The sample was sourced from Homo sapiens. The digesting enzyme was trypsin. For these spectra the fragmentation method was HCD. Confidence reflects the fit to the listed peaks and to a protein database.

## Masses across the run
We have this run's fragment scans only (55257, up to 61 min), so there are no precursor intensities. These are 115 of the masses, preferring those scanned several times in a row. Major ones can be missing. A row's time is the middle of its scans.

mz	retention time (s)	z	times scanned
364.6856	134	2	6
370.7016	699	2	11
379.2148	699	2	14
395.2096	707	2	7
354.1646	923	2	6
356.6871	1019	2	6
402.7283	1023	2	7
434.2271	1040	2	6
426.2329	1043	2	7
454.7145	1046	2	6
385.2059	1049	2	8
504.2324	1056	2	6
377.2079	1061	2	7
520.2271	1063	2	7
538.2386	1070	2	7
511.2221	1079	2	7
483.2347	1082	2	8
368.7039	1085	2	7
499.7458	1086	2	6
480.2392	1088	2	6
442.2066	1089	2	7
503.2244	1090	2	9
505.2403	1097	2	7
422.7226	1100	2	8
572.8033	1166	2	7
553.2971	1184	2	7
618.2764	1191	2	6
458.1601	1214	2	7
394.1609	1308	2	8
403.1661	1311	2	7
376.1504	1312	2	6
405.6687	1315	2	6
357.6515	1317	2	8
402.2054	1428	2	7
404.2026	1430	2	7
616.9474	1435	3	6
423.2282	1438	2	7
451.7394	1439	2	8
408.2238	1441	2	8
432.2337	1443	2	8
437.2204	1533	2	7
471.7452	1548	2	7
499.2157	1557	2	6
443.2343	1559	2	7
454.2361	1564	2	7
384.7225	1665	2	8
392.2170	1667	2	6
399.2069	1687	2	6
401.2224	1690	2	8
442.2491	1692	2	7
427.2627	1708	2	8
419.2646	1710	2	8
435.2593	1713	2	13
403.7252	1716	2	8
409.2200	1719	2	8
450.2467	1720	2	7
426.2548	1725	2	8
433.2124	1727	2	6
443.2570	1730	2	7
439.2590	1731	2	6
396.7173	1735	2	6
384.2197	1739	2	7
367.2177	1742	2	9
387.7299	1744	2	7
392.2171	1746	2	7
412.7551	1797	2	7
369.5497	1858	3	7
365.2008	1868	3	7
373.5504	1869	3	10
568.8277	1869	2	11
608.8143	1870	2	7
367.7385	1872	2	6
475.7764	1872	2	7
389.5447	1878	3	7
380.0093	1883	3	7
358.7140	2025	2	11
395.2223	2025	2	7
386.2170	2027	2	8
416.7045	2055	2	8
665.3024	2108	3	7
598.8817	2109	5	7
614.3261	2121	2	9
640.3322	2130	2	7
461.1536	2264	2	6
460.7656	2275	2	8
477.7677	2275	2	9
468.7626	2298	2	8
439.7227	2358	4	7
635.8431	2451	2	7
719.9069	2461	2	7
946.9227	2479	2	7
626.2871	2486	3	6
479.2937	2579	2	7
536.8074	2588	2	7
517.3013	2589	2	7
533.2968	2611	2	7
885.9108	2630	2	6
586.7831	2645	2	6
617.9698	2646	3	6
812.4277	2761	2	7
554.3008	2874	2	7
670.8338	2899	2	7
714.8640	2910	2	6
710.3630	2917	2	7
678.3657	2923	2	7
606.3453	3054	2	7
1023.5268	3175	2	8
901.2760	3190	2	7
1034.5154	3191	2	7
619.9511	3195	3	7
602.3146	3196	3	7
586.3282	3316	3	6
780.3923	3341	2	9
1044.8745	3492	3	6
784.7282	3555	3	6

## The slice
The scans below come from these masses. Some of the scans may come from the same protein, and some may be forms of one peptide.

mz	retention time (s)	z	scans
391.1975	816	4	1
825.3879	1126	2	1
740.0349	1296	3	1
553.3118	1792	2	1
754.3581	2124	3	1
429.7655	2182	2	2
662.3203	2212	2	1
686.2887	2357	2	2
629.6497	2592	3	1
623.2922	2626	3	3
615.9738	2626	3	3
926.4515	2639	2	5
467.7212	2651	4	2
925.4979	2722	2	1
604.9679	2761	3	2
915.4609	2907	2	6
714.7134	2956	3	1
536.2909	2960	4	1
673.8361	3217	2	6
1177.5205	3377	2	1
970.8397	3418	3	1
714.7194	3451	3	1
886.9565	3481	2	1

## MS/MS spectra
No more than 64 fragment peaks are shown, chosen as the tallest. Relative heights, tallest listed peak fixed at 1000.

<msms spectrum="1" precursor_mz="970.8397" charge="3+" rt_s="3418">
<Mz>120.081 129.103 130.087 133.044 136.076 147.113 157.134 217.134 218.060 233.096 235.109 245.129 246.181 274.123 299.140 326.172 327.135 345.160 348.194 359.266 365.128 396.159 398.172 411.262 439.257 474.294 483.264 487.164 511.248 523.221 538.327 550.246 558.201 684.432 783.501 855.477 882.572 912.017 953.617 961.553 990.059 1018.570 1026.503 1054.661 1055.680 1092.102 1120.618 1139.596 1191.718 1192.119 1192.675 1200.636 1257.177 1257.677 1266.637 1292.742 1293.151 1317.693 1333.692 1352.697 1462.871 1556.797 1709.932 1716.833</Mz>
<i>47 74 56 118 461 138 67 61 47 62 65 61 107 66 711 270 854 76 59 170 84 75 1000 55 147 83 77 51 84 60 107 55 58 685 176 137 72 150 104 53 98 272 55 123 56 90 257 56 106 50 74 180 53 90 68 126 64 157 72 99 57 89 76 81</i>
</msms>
Proposed peptide: YYALC[+57.0215]GFGGVLSC[+57.0215]GLTHTAVVPLDLVK
Certainty: almost certain, 99%
Competing matches: none
From: a variant or close relative of Solute carrier family 25 member 3 (SLC25A3, Q00325)
Fragment ions: 147.113: y1; 246.181: y2; 359.266: y3; 474.294: y4; 684.432: y6; 783.501: y7; 882.572: y8; 953.617: y9; 1054.661: y10; 1191.718: y11; 1462.871: y14; 1709.932: y16; 855.477: y16 2+; 912.017: y17 2+; 961.553: y18 2+; 990.059: y19 2+; 1018.570: y20 2+; 1092.102: y21 2+; 1120.618: y22 2+; 1200.636: y23 2+; 1257.177: y24 2+; 327.135: b2; 398.172: b3; 511.248: b4; 129.103: y1-H2O; 130.087: y1-NH3; 1192.119: y23-NH3 2+; 299.140: a2; 483.264: a4; 218.060: internal-C[+57.0215]G; 235.109: internal-YA; 274.123: internal-LC[+57.0215]; 326.172: internal-PLD; 345.160: internal-ALC[+57.0215]; 348.194: internal-YAL; 365.128: internal-C[+57.0215]GF; 439.257: internal-PLDL; 538.327: internal-PLDLV; 120.081: imm(F); 133.044: imm(C(cam)); 136.076: imm(Y); 1257.677: y24 2+ isotope

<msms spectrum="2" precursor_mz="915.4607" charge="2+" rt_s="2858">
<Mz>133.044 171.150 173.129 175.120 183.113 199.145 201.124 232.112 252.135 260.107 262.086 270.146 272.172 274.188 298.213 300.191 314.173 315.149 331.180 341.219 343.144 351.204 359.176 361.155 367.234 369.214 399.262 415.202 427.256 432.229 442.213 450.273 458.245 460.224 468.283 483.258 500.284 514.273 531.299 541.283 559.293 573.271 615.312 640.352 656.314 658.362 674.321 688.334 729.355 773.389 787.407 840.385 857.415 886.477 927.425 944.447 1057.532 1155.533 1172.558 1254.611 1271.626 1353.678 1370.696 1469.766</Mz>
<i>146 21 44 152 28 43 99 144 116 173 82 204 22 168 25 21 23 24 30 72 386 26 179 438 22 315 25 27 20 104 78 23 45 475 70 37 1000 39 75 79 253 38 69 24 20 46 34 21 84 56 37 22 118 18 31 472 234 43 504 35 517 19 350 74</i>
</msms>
Proposed peptide: VTC[+57.0215]VVVDISQNDPEVR
Certainty: almost certain, 99%
Competing matches: none
Fragment ions: 175.120: y1; 274.188: y2; 500.284: y4; 615.312: y5; 729.355: y6; 857.415: y7; 944.447: y8; 1057.532: y9; 1172.558: y10; 1271.626: y11; 1370.696: y12; 1469.766: y13; 201.124: b2; 361.155: b3; 460.224: b4; 559.293: b5; 658.362: b6; 773.389: b7; 886.477: b8; 483.258: y4-NH3; 840.385: y7-NH3; 927.425: y8-NH3; 1155.533: y10-NH3; 1254.611: y11-NH3; 1353.678: y12-NH3; 183.113: b2-H2O; 343.144: b3-H2O; 442.213: b4-H2O; 541.283: b5-H2O; 640.352: b6-H2O; 173.129: a2; 432.229: a4; 531.299: a5; 171.150: internal-VV-CO; 199.145: internal-VV; 232.112: internal-C[+57.0215]V-CO; 260.107: internal-C[+57.0215]V; 262.086: internal-TC[+57.0215]; 298.213: internal-VVV; 314.173: internal-VVD; 359.176: internal-C[+57.0215]VV; 427.256: internal-VVDI; 458.245: internal-C[+57.0215]VVV; 133.044: imm(C(cam))

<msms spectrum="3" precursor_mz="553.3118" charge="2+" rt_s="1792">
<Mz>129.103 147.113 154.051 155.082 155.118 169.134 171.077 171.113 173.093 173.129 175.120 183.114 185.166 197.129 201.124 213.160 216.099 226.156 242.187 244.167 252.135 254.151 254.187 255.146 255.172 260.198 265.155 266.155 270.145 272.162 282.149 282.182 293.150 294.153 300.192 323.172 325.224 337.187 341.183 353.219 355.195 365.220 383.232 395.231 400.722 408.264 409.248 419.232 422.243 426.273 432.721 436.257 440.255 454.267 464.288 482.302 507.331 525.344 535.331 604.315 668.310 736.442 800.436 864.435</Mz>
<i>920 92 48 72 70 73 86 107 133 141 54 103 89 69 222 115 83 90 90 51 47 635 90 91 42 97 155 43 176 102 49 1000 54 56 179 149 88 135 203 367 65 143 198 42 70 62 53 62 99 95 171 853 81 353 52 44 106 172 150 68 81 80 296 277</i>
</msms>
Proposed peptide: IKPVLMM[+31.9898]NK
Certainty: less likely, 15%
Competing matches: IKPVLM[+31.9898]MNK (less likely, 10%); another sequence or form (more likely than not, 75%)
From: Elongation factor 2 (EEF2, P13639), if the peptide is right
Fragment ions, taking the likeliest candidate: 147.113: y1; 668.310: y5; 864.435: y7; 432.721: y7 2+; 242.187: b2; 129.103: y1-H2O

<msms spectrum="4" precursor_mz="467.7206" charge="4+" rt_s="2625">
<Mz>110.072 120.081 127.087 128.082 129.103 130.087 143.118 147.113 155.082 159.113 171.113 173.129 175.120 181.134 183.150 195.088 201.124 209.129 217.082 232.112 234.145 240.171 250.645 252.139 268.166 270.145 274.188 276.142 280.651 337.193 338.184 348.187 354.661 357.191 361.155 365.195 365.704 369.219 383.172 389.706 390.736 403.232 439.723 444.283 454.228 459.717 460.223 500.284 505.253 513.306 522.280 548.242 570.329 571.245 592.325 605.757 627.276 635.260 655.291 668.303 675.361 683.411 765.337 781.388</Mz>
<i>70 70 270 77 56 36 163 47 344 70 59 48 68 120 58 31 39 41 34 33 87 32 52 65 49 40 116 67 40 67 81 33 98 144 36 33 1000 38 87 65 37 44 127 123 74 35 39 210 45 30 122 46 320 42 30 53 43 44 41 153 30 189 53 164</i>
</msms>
Proposed peptide: VTC[+57.0215]VVVDISQNDPEVR plus a calcium ion in place of two protons (+37.947 Da), site not determined
Certainty: about even, 40%
Competing matches: another sequence or form (about even, 60%)
Fragment ions: 175.120: y1; 274.188: y2; 403.232: y3; 500.284: y4; 250.645: y4 2+; 605.757: y10 2+; 655.291: y11 2+; 201.124: b2; 361.155: b3; 460.223: b4; 173.129: a2

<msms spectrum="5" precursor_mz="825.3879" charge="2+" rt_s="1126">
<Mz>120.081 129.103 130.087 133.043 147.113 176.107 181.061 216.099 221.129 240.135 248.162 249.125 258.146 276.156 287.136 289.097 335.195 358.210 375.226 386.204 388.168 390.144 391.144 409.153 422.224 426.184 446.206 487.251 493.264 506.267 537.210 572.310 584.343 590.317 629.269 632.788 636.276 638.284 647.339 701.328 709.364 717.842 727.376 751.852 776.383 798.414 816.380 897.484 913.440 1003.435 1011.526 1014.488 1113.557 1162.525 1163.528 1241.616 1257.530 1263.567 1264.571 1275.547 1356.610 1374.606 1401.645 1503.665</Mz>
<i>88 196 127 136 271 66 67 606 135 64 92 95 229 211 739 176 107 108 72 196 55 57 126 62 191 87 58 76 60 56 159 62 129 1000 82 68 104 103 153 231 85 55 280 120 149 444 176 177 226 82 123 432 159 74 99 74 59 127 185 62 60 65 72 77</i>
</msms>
Proposed peptide: FTC[+57.0215]QVTHEGNTVEK
Certainty: almost certain, 99%
Competing matches: none
Fragment ions: 147.113: y1; 276.156: y2; 375.226: y3; 590.317: y5; 647.339: y6; 776.383: y7; 913.440: y8; 1014.488: y9; 1113.557: y10; 1241.616: y11; 1401.645: y12; 701.328: y12 2+; 751.852: y13 2+; 249.125: b2; 409.153: b3; 537.210: b4; 636.276: b5; 1003.435: b8; 1275.547: b11; 638.284: b11 2+; 1374.606: b12; 1503.665: b13; 129.103: y1-H2O; 130.087: y1-NH3; 258.146: y2-H2O; 572.310: y5-H2O; 391.144: b3-H2O; 1257.530: b11-H2O; 629.269: b11-H2O 2+; 1356.610: b12-H2O; 221.129: a2; 816.380: precursor-H2O 2+; 216.099: internal-NT; 289.097: internal-C[+57.0215]Q; 388.168: internal-C[+57.0215]QV; 390.144: internal-TC[+57.0215]Q; 120.081: imm(F); 133.043: imm(C(cam))

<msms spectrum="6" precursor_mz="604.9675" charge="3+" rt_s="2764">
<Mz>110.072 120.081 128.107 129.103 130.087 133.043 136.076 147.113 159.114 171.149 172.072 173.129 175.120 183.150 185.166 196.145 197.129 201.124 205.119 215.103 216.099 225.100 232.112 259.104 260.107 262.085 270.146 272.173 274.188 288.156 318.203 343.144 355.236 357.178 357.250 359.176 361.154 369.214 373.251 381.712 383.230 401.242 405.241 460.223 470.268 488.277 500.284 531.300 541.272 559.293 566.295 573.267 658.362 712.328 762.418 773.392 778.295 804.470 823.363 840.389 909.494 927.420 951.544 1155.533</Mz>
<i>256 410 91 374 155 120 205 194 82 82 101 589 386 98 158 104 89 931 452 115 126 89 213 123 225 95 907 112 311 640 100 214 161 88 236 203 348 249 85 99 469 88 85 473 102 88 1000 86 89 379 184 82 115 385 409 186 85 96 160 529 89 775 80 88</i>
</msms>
Against scan 2, the neutral mass is about 17.03 Da lighter. The peaks in common include scan 2's b3, b4, b5, b6, b7, y1, y2 and y4. Moved by the same mass: that scan's y6 to 712.328, y7 to 840.389, y8 to 927.420, y10 to 1155.533.
Proposed peptide: VTC[+57.0215]VVVDISQN[-17.0265]DPEVR
Certainty: more likely than not, 70%
Competing matches: another sequence or form (less likely, 30%)
Fragment ions: 175.120: y1; 274.188: y2; 500.284: y4; 712.328: y6; 840.389: y7; 927.420: y8; 1155.533: y10; 201.124: b2; 361.154: b3; 460.223: b4; 559.293: b5; 658.362: b6; 773.392: b7; 823.363: y7-NH3; 343.144: b3-H2O; 173.129: a2; 531.300: a5; 215.103: internal-VD; 216.099: internal-SQ; 232.112: internal-C[+57.0215]V-CO; 260.107: internal-C[+57.0215]V; 262.085: internal-TC[+57.0215]; 359.176: internal-C[+57.0215]VV; 133.043: imm(C(cam))

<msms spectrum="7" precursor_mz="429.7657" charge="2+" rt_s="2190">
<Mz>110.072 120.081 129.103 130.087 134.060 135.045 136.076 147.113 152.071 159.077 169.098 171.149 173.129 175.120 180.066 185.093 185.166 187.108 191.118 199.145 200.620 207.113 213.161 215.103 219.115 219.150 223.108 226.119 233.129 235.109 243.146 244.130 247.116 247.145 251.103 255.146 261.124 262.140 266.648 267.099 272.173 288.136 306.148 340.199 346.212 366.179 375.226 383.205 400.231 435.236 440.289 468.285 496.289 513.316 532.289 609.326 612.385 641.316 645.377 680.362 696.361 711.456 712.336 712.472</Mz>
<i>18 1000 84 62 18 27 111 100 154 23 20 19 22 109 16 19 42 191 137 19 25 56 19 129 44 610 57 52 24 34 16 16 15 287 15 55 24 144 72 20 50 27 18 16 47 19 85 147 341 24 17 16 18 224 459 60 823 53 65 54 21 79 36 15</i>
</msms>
Proposed peptide: FVVP[+15.9949]KPR
Certainty: more likely than not, 70%
Competing matches: another sequence or form (less likely, 30%)
From: Solute carrier family 25 member 3 (SLC25A3, Q00325), if the peptide is right
Fragment ions: 175.120: y1; 272.173: y2; 513.316: y4; 612.385: y5; 711.456: y6; 247.145: b2; 346.212: b3; 255.146: y2-NH3; 496.289: y4-NH3; 219.150: a2; 171.149: internal-VV-CO; 199.145: internal-VV; 440.289: internal-VVP[+15.9949]K; 120.081: imm(F)

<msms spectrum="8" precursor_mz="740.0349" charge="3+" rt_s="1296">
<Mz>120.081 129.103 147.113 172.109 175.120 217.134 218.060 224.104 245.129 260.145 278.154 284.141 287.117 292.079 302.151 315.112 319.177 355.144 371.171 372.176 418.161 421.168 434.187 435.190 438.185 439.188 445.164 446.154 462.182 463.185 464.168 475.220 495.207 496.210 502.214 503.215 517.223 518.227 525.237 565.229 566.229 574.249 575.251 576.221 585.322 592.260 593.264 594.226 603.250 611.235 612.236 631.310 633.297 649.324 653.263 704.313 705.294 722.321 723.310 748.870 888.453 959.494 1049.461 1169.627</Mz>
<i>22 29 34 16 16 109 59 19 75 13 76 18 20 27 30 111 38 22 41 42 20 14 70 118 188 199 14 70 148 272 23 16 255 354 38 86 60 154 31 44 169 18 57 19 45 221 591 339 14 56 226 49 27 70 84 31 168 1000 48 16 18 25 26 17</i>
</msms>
Proposed peptide: HEKPTD[+14.0157]PDDPLADQNIKDR
Certainty: less likely, 10%
Competing matches: HEK[+14.0157]PTDPDDPLADQNIKDR (less likely, 10%); HE[+14.0157]KPTDPDDPLADQNIKDR (less likely, 5%); another sequence or form (more likely than not, 75%)
From: Pre-mRNA-splicing factor RBM22 (RBM22, Q9NW64), if the peptide is right
Fragment ions, taking the likeliest candidate: 175.120: y1; 888.453: y7; 959.494: y8; 1169.627: y10; 585.322: y10 2+; 748.870: y13 2+; 1049.461: b9; 525.237: b9 2+

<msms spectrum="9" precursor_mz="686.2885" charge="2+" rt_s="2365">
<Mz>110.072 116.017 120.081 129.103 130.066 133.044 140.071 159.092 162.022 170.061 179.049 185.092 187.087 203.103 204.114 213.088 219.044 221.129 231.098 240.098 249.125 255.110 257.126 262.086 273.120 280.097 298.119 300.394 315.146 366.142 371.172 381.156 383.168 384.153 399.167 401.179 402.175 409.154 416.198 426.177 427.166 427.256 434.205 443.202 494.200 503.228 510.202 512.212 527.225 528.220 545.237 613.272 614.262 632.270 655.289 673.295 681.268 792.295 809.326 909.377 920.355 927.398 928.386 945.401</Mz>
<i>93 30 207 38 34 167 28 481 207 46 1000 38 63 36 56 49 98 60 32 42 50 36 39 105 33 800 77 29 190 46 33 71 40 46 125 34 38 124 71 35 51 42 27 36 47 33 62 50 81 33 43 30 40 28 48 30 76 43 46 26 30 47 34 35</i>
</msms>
Proposed peptide: ETWQQGNTFTC[+57.0215]
Certainty: almost certain, 99%
Competing matches: none
Fragment ions: 179.049: y1; 280.097: y2; 427.166: y3; 231.098: b2; 545.237: b4; 673.295: b5; 945.401: b8; 262.086: y2-H2O; 409.154: y3-H2O; 510.202: y4-H2O; 681.268: y6-H2O; 809.326: y7-H2O; 213.088: b2-H2O; 399.167: b3-H2O; 527.225: b4-H2O; 655.289: b5-H2O; 927.398: b8-H2O; 928.386: b8-NH3; 203.103: a2; 221.129: internal-TF-CO; 249.125: internal-TF; 255.110: internal-GNT-H2O; 257.126: internal-QQ; 273.120: internal-GNT; 315.146: internal-WQ; 401.179: internal-QGNT; 416.198: internal-TWQ; 443.202: internal-WQQ; 120.081: imm(F); 133.044: imm(C(cam)); 159.092: imm(W)

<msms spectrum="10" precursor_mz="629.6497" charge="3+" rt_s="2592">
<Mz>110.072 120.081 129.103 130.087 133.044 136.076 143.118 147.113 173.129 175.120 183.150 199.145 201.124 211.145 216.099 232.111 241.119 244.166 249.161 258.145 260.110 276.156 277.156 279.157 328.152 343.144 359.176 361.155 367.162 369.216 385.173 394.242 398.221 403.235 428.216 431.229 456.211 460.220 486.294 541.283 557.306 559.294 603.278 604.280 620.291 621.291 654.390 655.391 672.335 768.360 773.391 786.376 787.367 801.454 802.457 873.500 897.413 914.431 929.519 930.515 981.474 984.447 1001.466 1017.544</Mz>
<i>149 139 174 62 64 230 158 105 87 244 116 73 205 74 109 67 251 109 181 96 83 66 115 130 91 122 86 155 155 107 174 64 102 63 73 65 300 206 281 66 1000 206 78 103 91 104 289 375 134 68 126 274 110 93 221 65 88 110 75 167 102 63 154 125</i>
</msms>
Relative to scan 2, the neutral mass is about 57.02 Da heavier. Shared peaks include scan 2's b2, b3, b4, b5, b7 and y1. Moved by the same mass: that scan's y4 to 557.306, y5 to 672.335, y6 to 786.376, y7 to 914.431, y8 to 1001.466.
Proposed peptide: VTC[+57.0215]VVVDISQNDPE[+57.0215]VR
Certainty: more likely than not, 70%
Competing matches: another sequence or form (less likely, 30%)
Fragment ions: 175.120: y1; 557.306: y4; 279.157: y4 2+; 672.335: y5; 786.376: y6; 914.431: y7; 1001.466: y8; 201.124: b2; 361.155: b3; 460.220: b4; 559.294: b5; 773.391: b7; 768.360: y6-H2O; 897.413: y7-NH3; 984.447: y8-NH3; 343.144: b3-H2O; 541.283: b5-H2O; 173.129: a2; 359.176: internal-C[+57.0215]VV; 133.044: imm(C(cam))

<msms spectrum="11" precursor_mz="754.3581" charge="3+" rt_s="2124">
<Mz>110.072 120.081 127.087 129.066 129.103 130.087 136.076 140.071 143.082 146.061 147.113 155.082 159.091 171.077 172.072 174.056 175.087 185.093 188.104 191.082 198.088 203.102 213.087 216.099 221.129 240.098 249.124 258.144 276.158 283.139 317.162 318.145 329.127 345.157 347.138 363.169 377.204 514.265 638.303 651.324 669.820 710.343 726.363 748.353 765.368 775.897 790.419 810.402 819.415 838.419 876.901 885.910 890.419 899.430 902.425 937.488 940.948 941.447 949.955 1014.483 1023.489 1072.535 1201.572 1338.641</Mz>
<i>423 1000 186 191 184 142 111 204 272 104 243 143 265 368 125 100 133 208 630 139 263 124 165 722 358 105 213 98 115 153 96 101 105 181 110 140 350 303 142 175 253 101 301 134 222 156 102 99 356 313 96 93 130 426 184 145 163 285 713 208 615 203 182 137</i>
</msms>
Proposed peptide: NTFTC[+57.0215]SVLHEGLHNHHTEK
Certainty: almost certain, 99%
Competing matches: none
Fragment ions: 147.113: y1; 276.158: y2; 377.204: y3; 514.265: y4; 651.324: y5; 765.368: y6; 902.425: y7; 1072.535: y9; 1201.572: y10; 1338.641: y11; 669.820: y11 2+; 726.363: y12 2+; 775.897: y13 2+; 819.415: y14 2+; 899.430: y15 2+; 949.955: y16 2+; 1023.489: y17 2+; 216.099: b2; 363.169: b3; 129.103: y1-H2O; 130.087: y1-NH3; 258.144: y2-H2O; 249.124: y4-NH3 2+; 317.162: y5-H2O 2+; 810.402: y14-H2O 2+; 890.419: y15-H2O 2+; 940.948: y16-H2O 2+; 941.447: y16-NH3 2+; 1014.483: y17-H2O 2+; 198.088: b2-H2O; 345.157: b3-H2O; 188.104: a2; 748.353: precursor-H2O 3+; 329.127: internal-C[+57.0215]SV-H2O; 347.138: internal-C[+57.0215]SV; 110.072: imm(H); 120.081: imm(F)

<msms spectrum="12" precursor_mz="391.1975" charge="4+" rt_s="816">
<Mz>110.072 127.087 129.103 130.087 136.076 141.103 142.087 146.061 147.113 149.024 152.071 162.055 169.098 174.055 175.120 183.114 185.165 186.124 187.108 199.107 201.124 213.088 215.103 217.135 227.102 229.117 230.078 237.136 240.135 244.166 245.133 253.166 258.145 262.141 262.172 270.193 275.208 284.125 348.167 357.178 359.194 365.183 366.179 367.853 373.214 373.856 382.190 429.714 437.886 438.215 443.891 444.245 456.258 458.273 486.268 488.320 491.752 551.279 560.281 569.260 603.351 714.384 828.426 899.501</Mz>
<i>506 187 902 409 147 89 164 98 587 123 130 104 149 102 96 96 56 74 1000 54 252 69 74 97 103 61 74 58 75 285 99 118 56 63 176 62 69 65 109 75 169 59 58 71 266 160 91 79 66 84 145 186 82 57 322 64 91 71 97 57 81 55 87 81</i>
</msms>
Proposed peptide: DVEVHTAQTHAPEK
Certainty: highly likely, 90%
Competing matches: none
Fragment ions: 147.113: y1; 187.108: y3 2+; 444.245: y4; 491.752: y9 2+; 560.281: y10 2+; 373.856: y10 3+; 215.103: b2; 129.103: y1-H2O; 130.087: y1-NH3; 258.145: y2-H2O; 551.279: y10-H2O 2+; 348.167: internal-EVH-H2O; 366.179: internal-EVH; 110.072: imm(H)

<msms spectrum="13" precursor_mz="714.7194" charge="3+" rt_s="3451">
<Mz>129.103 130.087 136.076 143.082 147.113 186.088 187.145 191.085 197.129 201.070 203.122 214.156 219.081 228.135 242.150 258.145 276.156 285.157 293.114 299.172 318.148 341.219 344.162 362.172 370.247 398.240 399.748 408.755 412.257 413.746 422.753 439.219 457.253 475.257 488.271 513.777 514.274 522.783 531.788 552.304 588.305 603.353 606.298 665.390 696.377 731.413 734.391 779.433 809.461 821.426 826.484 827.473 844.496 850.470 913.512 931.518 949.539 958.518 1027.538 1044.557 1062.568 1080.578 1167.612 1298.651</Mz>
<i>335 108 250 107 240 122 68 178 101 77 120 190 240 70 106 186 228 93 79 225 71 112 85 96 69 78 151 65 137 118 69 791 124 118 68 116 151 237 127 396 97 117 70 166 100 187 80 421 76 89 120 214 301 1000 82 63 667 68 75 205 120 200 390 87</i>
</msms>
Proposed peptide: QIKPYTLMSMVANLLYEK
Certainty: almost certain, 99%
Competing matches: none
From: Proteasome subunit beta type-3 (PSMB3, P49720)
Fragment ions: 147.113: y1; 276.156: y2; 439.219: y3; 552.304: y4; 665.390: y5; 779.433: y6; 850.470: y7; 949.539: y8; 1080.578: y9; 1167.612: y10; 1298.651: y11; 242.150: b2; 370.247: b3; 731.413: b6; 844.496: b7; 422.753: b7 2+; 488.271: b8 2+; 1062.568: b9; 531.788: b9 2+; 129.103: y1-H2O; 130.087: y1-NH3; 258.145: y2-H2O; 826.484: b7-H2O; 827.473: b7-NH3; 413.746: b7-H2O 2+; 958.518: b8-NH3; 1044.557: b9-H2O; 522.783: b9-H2O 2+; 588.305: b10-H2O 2+; 214.156: a2; 186.088: internal-AN; 191.085: internal-MS-CO; 201.070: internal-MS-H2O; 219.081: internal-MS; 228.135: internal-NL; 285.157: internal-VAN; 293.114: internal-YE; 299.172: internal-ANL; 318.148: internal-SMV; 341.219: internal-NLL; 344.162: internal-PYT-H2O; 362.172: internal-PYT; 398.240: internal-VANL; 412.257: internal-ANLL; 475.257: internal-PYTL; 606.298: internal-PYTLM; 136.076: imm(Y)

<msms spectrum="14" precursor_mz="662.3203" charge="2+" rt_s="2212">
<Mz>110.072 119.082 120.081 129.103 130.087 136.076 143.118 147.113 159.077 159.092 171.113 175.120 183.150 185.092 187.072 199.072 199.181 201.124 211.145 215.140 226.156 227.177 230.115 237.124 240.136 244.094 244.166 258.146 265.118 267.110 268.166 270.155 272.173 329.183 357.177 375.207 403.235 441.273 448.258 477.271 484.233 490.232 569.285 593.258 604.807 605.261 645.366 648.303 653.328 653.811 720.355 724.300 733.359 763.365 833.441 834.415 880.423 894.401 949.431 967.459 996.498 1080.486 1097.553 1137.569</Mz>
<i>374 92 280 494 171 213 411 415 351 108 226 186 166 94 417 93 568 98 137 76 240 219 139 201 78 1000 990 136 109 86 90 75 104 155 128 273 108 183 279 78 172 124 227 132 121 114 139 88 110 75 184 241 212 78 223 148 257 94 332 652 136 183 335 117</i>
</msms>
Proposed peptide: DAGLSFKDDMPK
Certainty: almost certain, 99%
Competing matches: none
From: Pre-mRNA-splicing factor RBM22 (RBM22, Q9NW64)
Fragment ions: 147.113: y1; 244.166: y2; 375.207: y3; 490.232: y4; 605.261: y5; 733.359: y6; 880.423: y7; 967.459: y8; 484.233: y8 2+; 1137.569: y10; 569.285: y10 2+; 604.807: y11 2+; 187.072: b2; 244.094: b3; 357.177: b4; 949.431: b9; 129.103: y1-H2O; 130.087: y1-NH3; 226.156: y2-H2O; 159.077: a2; 329.183: a4; 653.811: precursor-NH3 2+; 143.118: internal-GL-CO; 171.113: internal-GL; 201.124: internal-LS; 240.136: internal-GLS-H2O; 258.146: internal-GLS; 120.081: imm(F)

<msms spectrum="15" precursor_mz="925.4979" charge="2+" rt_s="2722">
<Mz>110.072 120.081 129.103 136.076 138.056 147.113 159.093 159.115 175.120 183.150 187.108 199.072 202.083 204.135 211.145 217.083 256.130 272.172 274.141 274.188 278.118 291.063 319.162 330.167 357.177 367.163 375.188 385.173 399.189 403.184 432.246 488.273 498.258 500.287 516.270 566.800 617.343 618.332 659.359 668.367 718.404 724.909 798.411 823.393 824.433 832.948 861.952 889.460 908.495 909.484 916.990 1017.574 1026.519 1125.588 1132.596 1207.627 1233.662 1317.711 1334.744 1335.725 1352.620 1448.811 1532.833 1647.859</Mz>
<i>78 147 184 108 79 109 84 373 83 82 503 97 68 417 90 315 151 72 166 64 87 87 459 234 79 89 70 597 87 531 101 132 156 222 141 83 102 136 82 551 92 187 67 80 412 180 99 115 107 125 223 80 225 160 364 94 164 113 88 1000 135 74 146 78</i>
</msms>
Proposed peptide: SVSELPIVHRDWLNGK
Certainty: highly likely, 90%
Competing matches: none
Fragment ions: 147.113: y1; 204.135: y2; 617.343: y5; 1334.744: y11; 187.108: b2; 274.141: b3; 403.184: b4; 516.270: b5; 1233.662: b11; 1532.833: b13; 129.103: y1-H2O; 1317.711: y11-NH3; 659.359: y11-NH3 2+; 256.130: b3-H2O; 385.173: b4-H2O; 498.258: b5-H2O; 159.115: a2; 375.188: a4; 488.273: a5; 916.990: precursor-NH3 2+; 330.167: internal-SEL; 718.404: internal-PIVHRD; 110.072: imm(H); 159.093: imm(W)

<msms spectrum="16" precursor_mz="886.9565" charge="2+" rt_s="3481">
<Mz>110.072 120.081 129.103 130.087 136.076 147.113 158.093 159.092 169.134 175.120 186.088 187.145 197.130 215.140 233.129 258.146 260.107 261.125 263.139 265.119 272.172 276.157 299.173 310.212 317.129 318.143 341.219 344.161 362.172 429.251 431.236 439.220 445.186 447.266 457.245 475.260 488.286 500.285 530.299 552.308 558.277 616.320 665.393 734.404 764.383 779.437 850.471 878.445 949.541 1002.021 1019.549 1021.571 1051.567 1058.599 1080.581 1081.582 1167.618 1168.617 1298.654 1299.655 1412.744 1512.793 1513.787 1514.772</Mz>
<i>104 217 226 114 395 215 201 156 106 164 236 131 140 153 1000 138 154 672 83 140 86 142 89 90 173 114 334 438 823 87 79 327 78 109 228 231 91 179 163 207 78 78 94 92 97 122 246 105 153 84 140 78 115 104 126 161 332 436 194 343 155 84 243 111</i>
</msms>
Against scan 13, this peptide measures about 369.24 Da lighter. The peaks in common include scan 13's y4, y5, y6, y7, y8, y9, y10 and y11. Moved by the same mass: scan 13's b6 to 362.172 (b3 here), b7 to 475.260 (b4 here).
Proposed peptide: PYTLMSMVANLLYEK
Certainty: almost certain, 99%
Competing matches: none
From: Proteasome subunit beta type-3 (PSMB3, P49720)
Fragment ions: 147.113: y1; 276.157: y2; 439.220: y3; 552.308: y4; 665.393: y5; 779.437: y6; 850.471: y7; 949.541: y8; 1080.581: y9; 1167.618: y10; 1298.654: y11; 1512.793: y13; 261.125: b2; 362.172: b3; 475.260: b4; 129.103: y1-H2O; 130.087: y1-NH3; 258.146: y2-H2O; 344.161: b3-H2O; 457.245: b4-H2O; 233.129: a2; 447.266: a4; 878.445: precursor-NH3 2+; 158.093: internal-AN-CO; 186.088: internal-AN; 187.145: internal-TL-CO; 197.130: internal-TL-H2O; 215.140: internal-TL; 265.119: internal-YT; 299.173: internal-ANL; 341.219: internal-NLL; 136.076: imm(Y); 1081.582: y9 isotope; 1168.617: y10 isotope

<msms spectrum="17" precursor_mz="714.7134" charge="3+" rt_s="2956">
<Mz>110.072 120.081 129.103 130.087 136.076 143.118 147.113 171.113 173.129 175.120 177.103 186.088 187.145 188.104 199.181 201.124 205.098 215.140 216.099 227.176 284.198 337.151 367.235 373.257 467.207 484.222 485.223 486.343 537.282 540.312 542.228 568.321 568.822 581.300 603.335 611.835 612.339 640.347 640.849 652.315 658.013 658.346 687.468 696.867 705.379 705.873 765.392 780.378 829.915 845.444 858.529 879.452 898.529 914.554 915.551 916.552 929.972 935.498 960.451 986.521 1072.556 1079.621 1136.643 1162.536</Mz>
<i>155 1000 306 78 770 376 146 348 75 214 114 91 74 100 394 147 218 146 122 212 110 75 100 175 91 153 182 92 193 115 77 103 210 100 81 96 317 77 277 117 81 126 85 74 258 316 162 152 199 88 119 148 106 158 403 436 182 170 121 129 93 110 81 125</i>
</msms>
Proposed peptide: no confident match

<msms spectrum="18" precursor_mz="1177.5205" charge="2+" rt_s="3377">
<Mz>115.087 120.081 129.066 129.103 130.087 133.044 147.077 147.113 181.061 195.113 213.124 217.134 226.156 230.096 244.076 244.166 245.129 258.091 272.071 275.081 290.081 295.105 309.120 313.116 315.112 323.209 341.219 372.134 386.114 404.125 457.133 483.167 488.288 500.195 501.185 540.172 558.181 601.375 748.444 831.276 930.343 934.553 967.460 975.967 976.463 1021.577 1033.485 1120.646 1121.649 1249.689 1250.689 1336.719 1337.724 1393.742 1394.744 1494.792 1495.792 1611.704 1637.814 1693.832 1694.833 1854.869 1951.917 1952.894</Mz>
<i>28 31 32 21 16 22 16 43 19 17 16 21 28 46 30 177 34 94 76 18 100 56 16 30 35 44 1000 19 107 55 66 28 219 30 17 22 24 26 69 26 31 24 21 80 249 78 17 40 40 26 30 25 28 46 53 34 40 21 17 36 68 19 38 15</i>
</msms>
Proposed peptide: EC[+57.0215]NPC[+57.0215]GC[+57.0215]T[-18.0106]GSEVSSVFIFPPK
Certainty: about even, 55%
Competing matches: another sequence or form (about even, 45%)
Fragment ions: 147.113: y1; 244.166: y2; 341.219: y3; 488.288: y4; 601.375: y5; 748.444: y6; 1021.577: y9; 1120.646: y10; 1249.689: y11; 1336.719: y12; 1393.742: y13; 1693.832: y16; 975.967: y18 2+; 290.081: b2; 404.125: b3; 129.103: y1-H2O; 130.087: y1-NH3; 226.156: y2-H2O; 323.209: y3-H2O; 272.071: b2-H2O; 386.114: b3-H2O; 483.167: b4-H2O; 195.113: internal-PP; 217.134: internal-FP-CO; 230.096: internal-PC[+57.0215]-CO; 244.076: internal-C[+57.0215]T[-18.0106]; 245.129: internal-FP; 258.091: internal-PC[+57.0215]; 275.081: internal-C[+57.0215]N; 315.112: internal-PC[+57.0215]G; 372.134: internal-C[+57.0215]NP; 558.181: internal-PC[+57.0215]GC[+57.0215]T[-18.0106]; 120.081: imm(F); 133.044: imm(C(cam)); 1121.649: y10 isotope; 1250.689: y11 isotope; 1337.724: y12 isotope; 1394.744: y13 isotope; 1694.833: y16 isotope

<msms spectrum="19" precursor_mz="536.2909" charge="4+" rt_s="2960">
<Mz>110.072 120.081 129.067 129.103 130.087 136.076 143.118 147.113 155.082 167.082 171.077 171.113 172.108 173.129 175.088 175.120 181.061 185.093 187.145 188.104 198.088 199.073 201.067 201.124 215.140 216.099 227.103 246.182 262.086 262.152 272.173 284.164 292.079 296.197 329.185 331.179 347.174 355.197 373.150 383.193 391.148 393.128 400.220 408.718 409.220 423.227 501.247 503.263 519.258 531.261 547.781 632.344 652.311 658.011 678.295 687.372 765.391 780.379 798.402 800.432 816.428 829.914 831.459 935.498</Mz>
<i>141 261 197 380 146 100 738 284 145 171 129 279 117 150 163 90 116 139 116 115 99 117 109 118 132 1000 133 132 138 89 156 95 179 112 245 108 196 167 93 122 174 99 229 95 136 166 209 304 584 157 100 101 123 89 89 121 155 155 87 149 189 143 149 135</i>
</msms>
Proposed peptide: no peptide assigned

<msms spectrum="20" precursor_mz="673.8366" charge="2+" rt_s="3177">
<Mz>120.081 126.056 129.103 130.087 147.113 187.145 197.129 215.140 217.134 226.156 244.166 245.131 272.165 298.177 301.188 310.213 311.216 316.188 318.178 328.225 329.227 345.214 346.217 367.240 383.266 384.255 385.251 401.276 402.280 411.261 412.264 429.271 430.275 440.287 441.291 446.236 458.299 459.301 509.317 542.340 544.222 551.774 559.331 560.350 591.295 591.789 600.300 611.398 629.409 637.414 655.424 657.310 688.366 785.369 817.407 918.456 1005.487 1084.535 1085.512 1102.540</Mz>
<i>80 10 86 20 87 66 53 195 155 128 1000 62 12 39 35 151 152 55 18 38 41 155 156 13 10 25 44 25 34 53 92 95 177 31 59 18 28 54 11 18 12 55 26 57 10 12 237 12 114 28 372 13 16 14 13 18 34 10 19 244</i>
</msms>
Proposed peptide: FPPSTEELQGNK
Certainty: almost certain, 99%
Competing matches: none
Fragment ions: 147.113: y1; 318.178: y3; 446.236: y4; 688.366: y6; 817.407: y7; 918.456: y8; 1005.487: y9; 1102.540: y10; 551.774: y10 2+; 600.300: y11 2+; 245.131: b2; 129.103: y1-H2O; 130.087: y1-NH3; 1084.535: y10-H2O; 1085.512: y10-NH3; 591.295: y11-H2O 2+; 591.789: y11-NH3 2+; 217.134: a2; 657.310: internal-PSTEEL; 120.081: imm(F)

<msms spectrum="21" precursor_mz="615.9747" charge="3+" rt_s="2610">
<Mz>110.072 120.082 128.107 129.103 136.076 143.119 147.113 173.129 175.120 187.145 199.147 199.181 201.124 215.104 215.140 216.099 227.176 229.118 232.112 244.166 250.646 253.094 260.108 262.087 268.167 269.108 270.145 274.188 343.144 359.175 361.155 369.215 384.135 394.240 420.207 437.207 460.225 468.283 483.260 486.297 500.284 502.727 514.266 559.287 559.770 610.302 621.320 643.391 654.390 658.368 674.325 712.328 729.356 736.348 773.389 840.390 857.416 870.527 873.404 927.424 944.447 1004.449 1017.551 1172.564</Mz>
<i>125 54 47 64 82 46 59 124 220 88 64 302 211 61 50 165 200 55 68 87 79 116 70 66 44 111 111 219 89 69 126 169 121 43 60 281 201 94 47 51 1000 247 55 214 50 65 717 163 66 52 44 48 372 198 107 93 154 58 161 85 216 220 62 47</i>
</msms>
Proposed peptide: none found

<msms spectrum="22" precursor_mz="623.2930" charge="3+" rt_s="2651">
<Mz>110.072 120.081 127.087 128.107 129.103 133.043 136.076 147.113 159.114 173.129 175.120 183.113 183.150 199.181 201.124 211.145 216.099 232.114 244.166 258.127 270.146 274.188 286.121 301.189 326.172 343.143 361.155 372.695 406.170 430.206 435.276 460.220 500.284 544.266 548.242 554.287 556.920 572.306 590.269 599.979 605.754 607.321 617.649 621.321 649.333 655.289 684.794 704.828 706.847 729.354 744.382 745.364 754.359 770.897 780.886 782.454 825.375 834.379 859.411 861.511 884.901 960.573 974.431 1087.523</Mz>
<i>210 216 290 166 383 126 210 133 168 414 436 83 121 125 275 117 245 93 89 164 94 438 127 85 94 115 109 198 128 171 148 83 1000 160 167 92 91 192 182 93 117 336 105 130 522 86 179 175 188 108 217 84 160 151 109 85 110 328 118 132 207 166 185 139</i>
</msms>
Against scan 2, the neutral mass is about 37.95 Da heavier. Recurring here: scan 2's b2, b3, b4, y1, y2, y4 and y6.
Proposed peptide: VTC[+57.0215]VVVDISQNDPEVR with a calcium ion in place of two protons (+37.947 Da); the site is not settled
Certainty: highly likely, 90%
Competing matches: none
Fragment ions: 175.120: y1; 274.188: y2; 500.284: y4; 729.354: y6; 605.754: y10 2+; 655.289: y11 2+; 704.828: y12 2+; 754.359: y13 2+; 834.379: y14 2+; 884.901: y15 2+; 590.269: y15 3+; 201.124: b2; 361.155: b3; 460.220: b4; 825.375: y14-H2O 2+; 183.113: b2-H2O; 343.143: b3-H2O; 173.129: a2; 326.172: internal-PEV; 133.043: imm(C(cam))

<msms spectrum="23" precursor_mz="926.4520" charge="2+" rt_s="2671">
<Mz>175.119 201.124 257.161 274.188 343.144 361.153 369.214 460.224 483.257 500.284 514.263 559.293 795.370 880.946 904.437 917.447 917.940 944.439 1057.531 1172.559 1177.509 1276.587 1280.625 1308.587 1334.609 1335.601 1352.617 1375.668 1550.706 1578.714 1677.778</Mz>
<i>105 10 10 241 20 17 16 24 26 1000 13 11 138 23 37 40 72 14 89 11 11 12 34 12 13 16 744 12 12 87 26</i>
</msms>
Against scan 2, this peptide measures about 21.98 Da heavier. Shared peaks include that scan's b3, b4, b5, y1, y2, y4, y8 and y9. Shifted by that mass: scan 2's b7 to 795.370.
Proposed peptide: VTC[+57.0215]VVVDISQNDPEVR, carrying a sodium ion in place of a proton (+21.982 Da) at an undetermined site
Certainty: highly likely, 90%
Competing matches: none
Fragment ions: 175.119: y1; 274.188: y2; 500.284: y4; 944.439: y8; 1057.531: y9; 201.124: b2; 361.153: b3; 460.224: b4; 559.293: b5; 795.370: b7; 1352.617: b12; 1578.714: b14; 1677.778: b15; 257.161: y2-NH3; 483.257: y4-NH3; 1177.509: y10-NH3; 1276.587: y11-NH3; 343.144: b3-H2O; 1334.609: b12-H2O; 1335.601: b12-NH3; 917.447: precursor-H2O 2+; 917.940: precursor-NH3 2+

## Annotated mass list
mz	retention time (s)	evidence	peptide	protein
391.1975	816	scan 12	DVEVHTAQTHAPEK	-
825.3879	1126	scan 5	FTC[+57.0215]QVTHEGNTVEK	-
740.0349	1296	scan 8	HEKPTD[+14.0157]PDDPLADQNIKDR (only a guess)	RBM22, if the peptide is right
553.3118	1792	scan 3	IKPVLMM[+31.9898]NK (only a guess)	EEF2, if the peptide is right
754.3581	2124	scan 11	NTFTC[+57.0215]SVLHEGLHNHHTEK	-
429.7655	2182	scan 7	FVVP[+15.9949]KPR (uncertain)	SLC25A3, if the peptide is right
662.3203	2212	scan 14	DAGLSFKDDMPK	RBM22
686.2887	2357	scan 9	ETWQQGNTFTC[+57.0215]	-
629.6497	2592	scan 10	VTC[+57.0215]VVVDISQNDPE[+57.0215]VR (uncertain)	-
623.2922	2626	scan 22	VTC[+57.0215]VVVDISQNDPEVR + a calcium ion in place of two protons (+37.947 Da) (site open)	-
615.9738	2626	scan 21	unassigned	-
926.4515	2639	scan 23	VTC[+57.0215]VVVDISQNDPEVR plus a sodium ion in place of a proton (+21.982 Da), site not determined	-
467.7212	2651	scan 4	VTC[+57.0215]VVVDISQNDPEVR with a calcium ion in place of two protons (+37.947 Da); the site is not settled (only a guess)	-
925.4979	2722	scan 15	SVSELPIVHRDWLNGK	-
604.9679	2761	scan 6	VTC[+57.0215]VVVDISQN[-17.0265]DPEVR (uncertain)	-
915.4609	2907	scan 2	VTC[+57.0215]VVVDISQNDPEVR	-
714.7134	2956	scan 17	unassigned	-
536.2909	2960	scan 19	unassigned	-
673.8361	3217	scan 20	FPPSTEELQGNK	-
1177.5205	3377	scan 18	EC[+57.0215]NPC[+57.0215]GC[+57.0215]T[-18.0106]GSEVSSVFIFPPK (uncertain)	-
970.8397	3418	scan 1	YYALC[+57.0215]GFGGVLSC[+57.0215]GLTHTAVVPLDLVK	a variant or close relative of SLC25A3
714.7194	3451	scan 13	QIKPYTLMSMVANLLYEK	PSMB3
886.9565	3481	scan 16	PYTLMSMVANLLYEK	PSMB3

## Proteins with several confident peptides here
- Scans 13 and 16: 2 peptides of Proteasome subunit beta type-3 (PSMB3, P49720). These scans cover residues 81-98 of its 205 residues.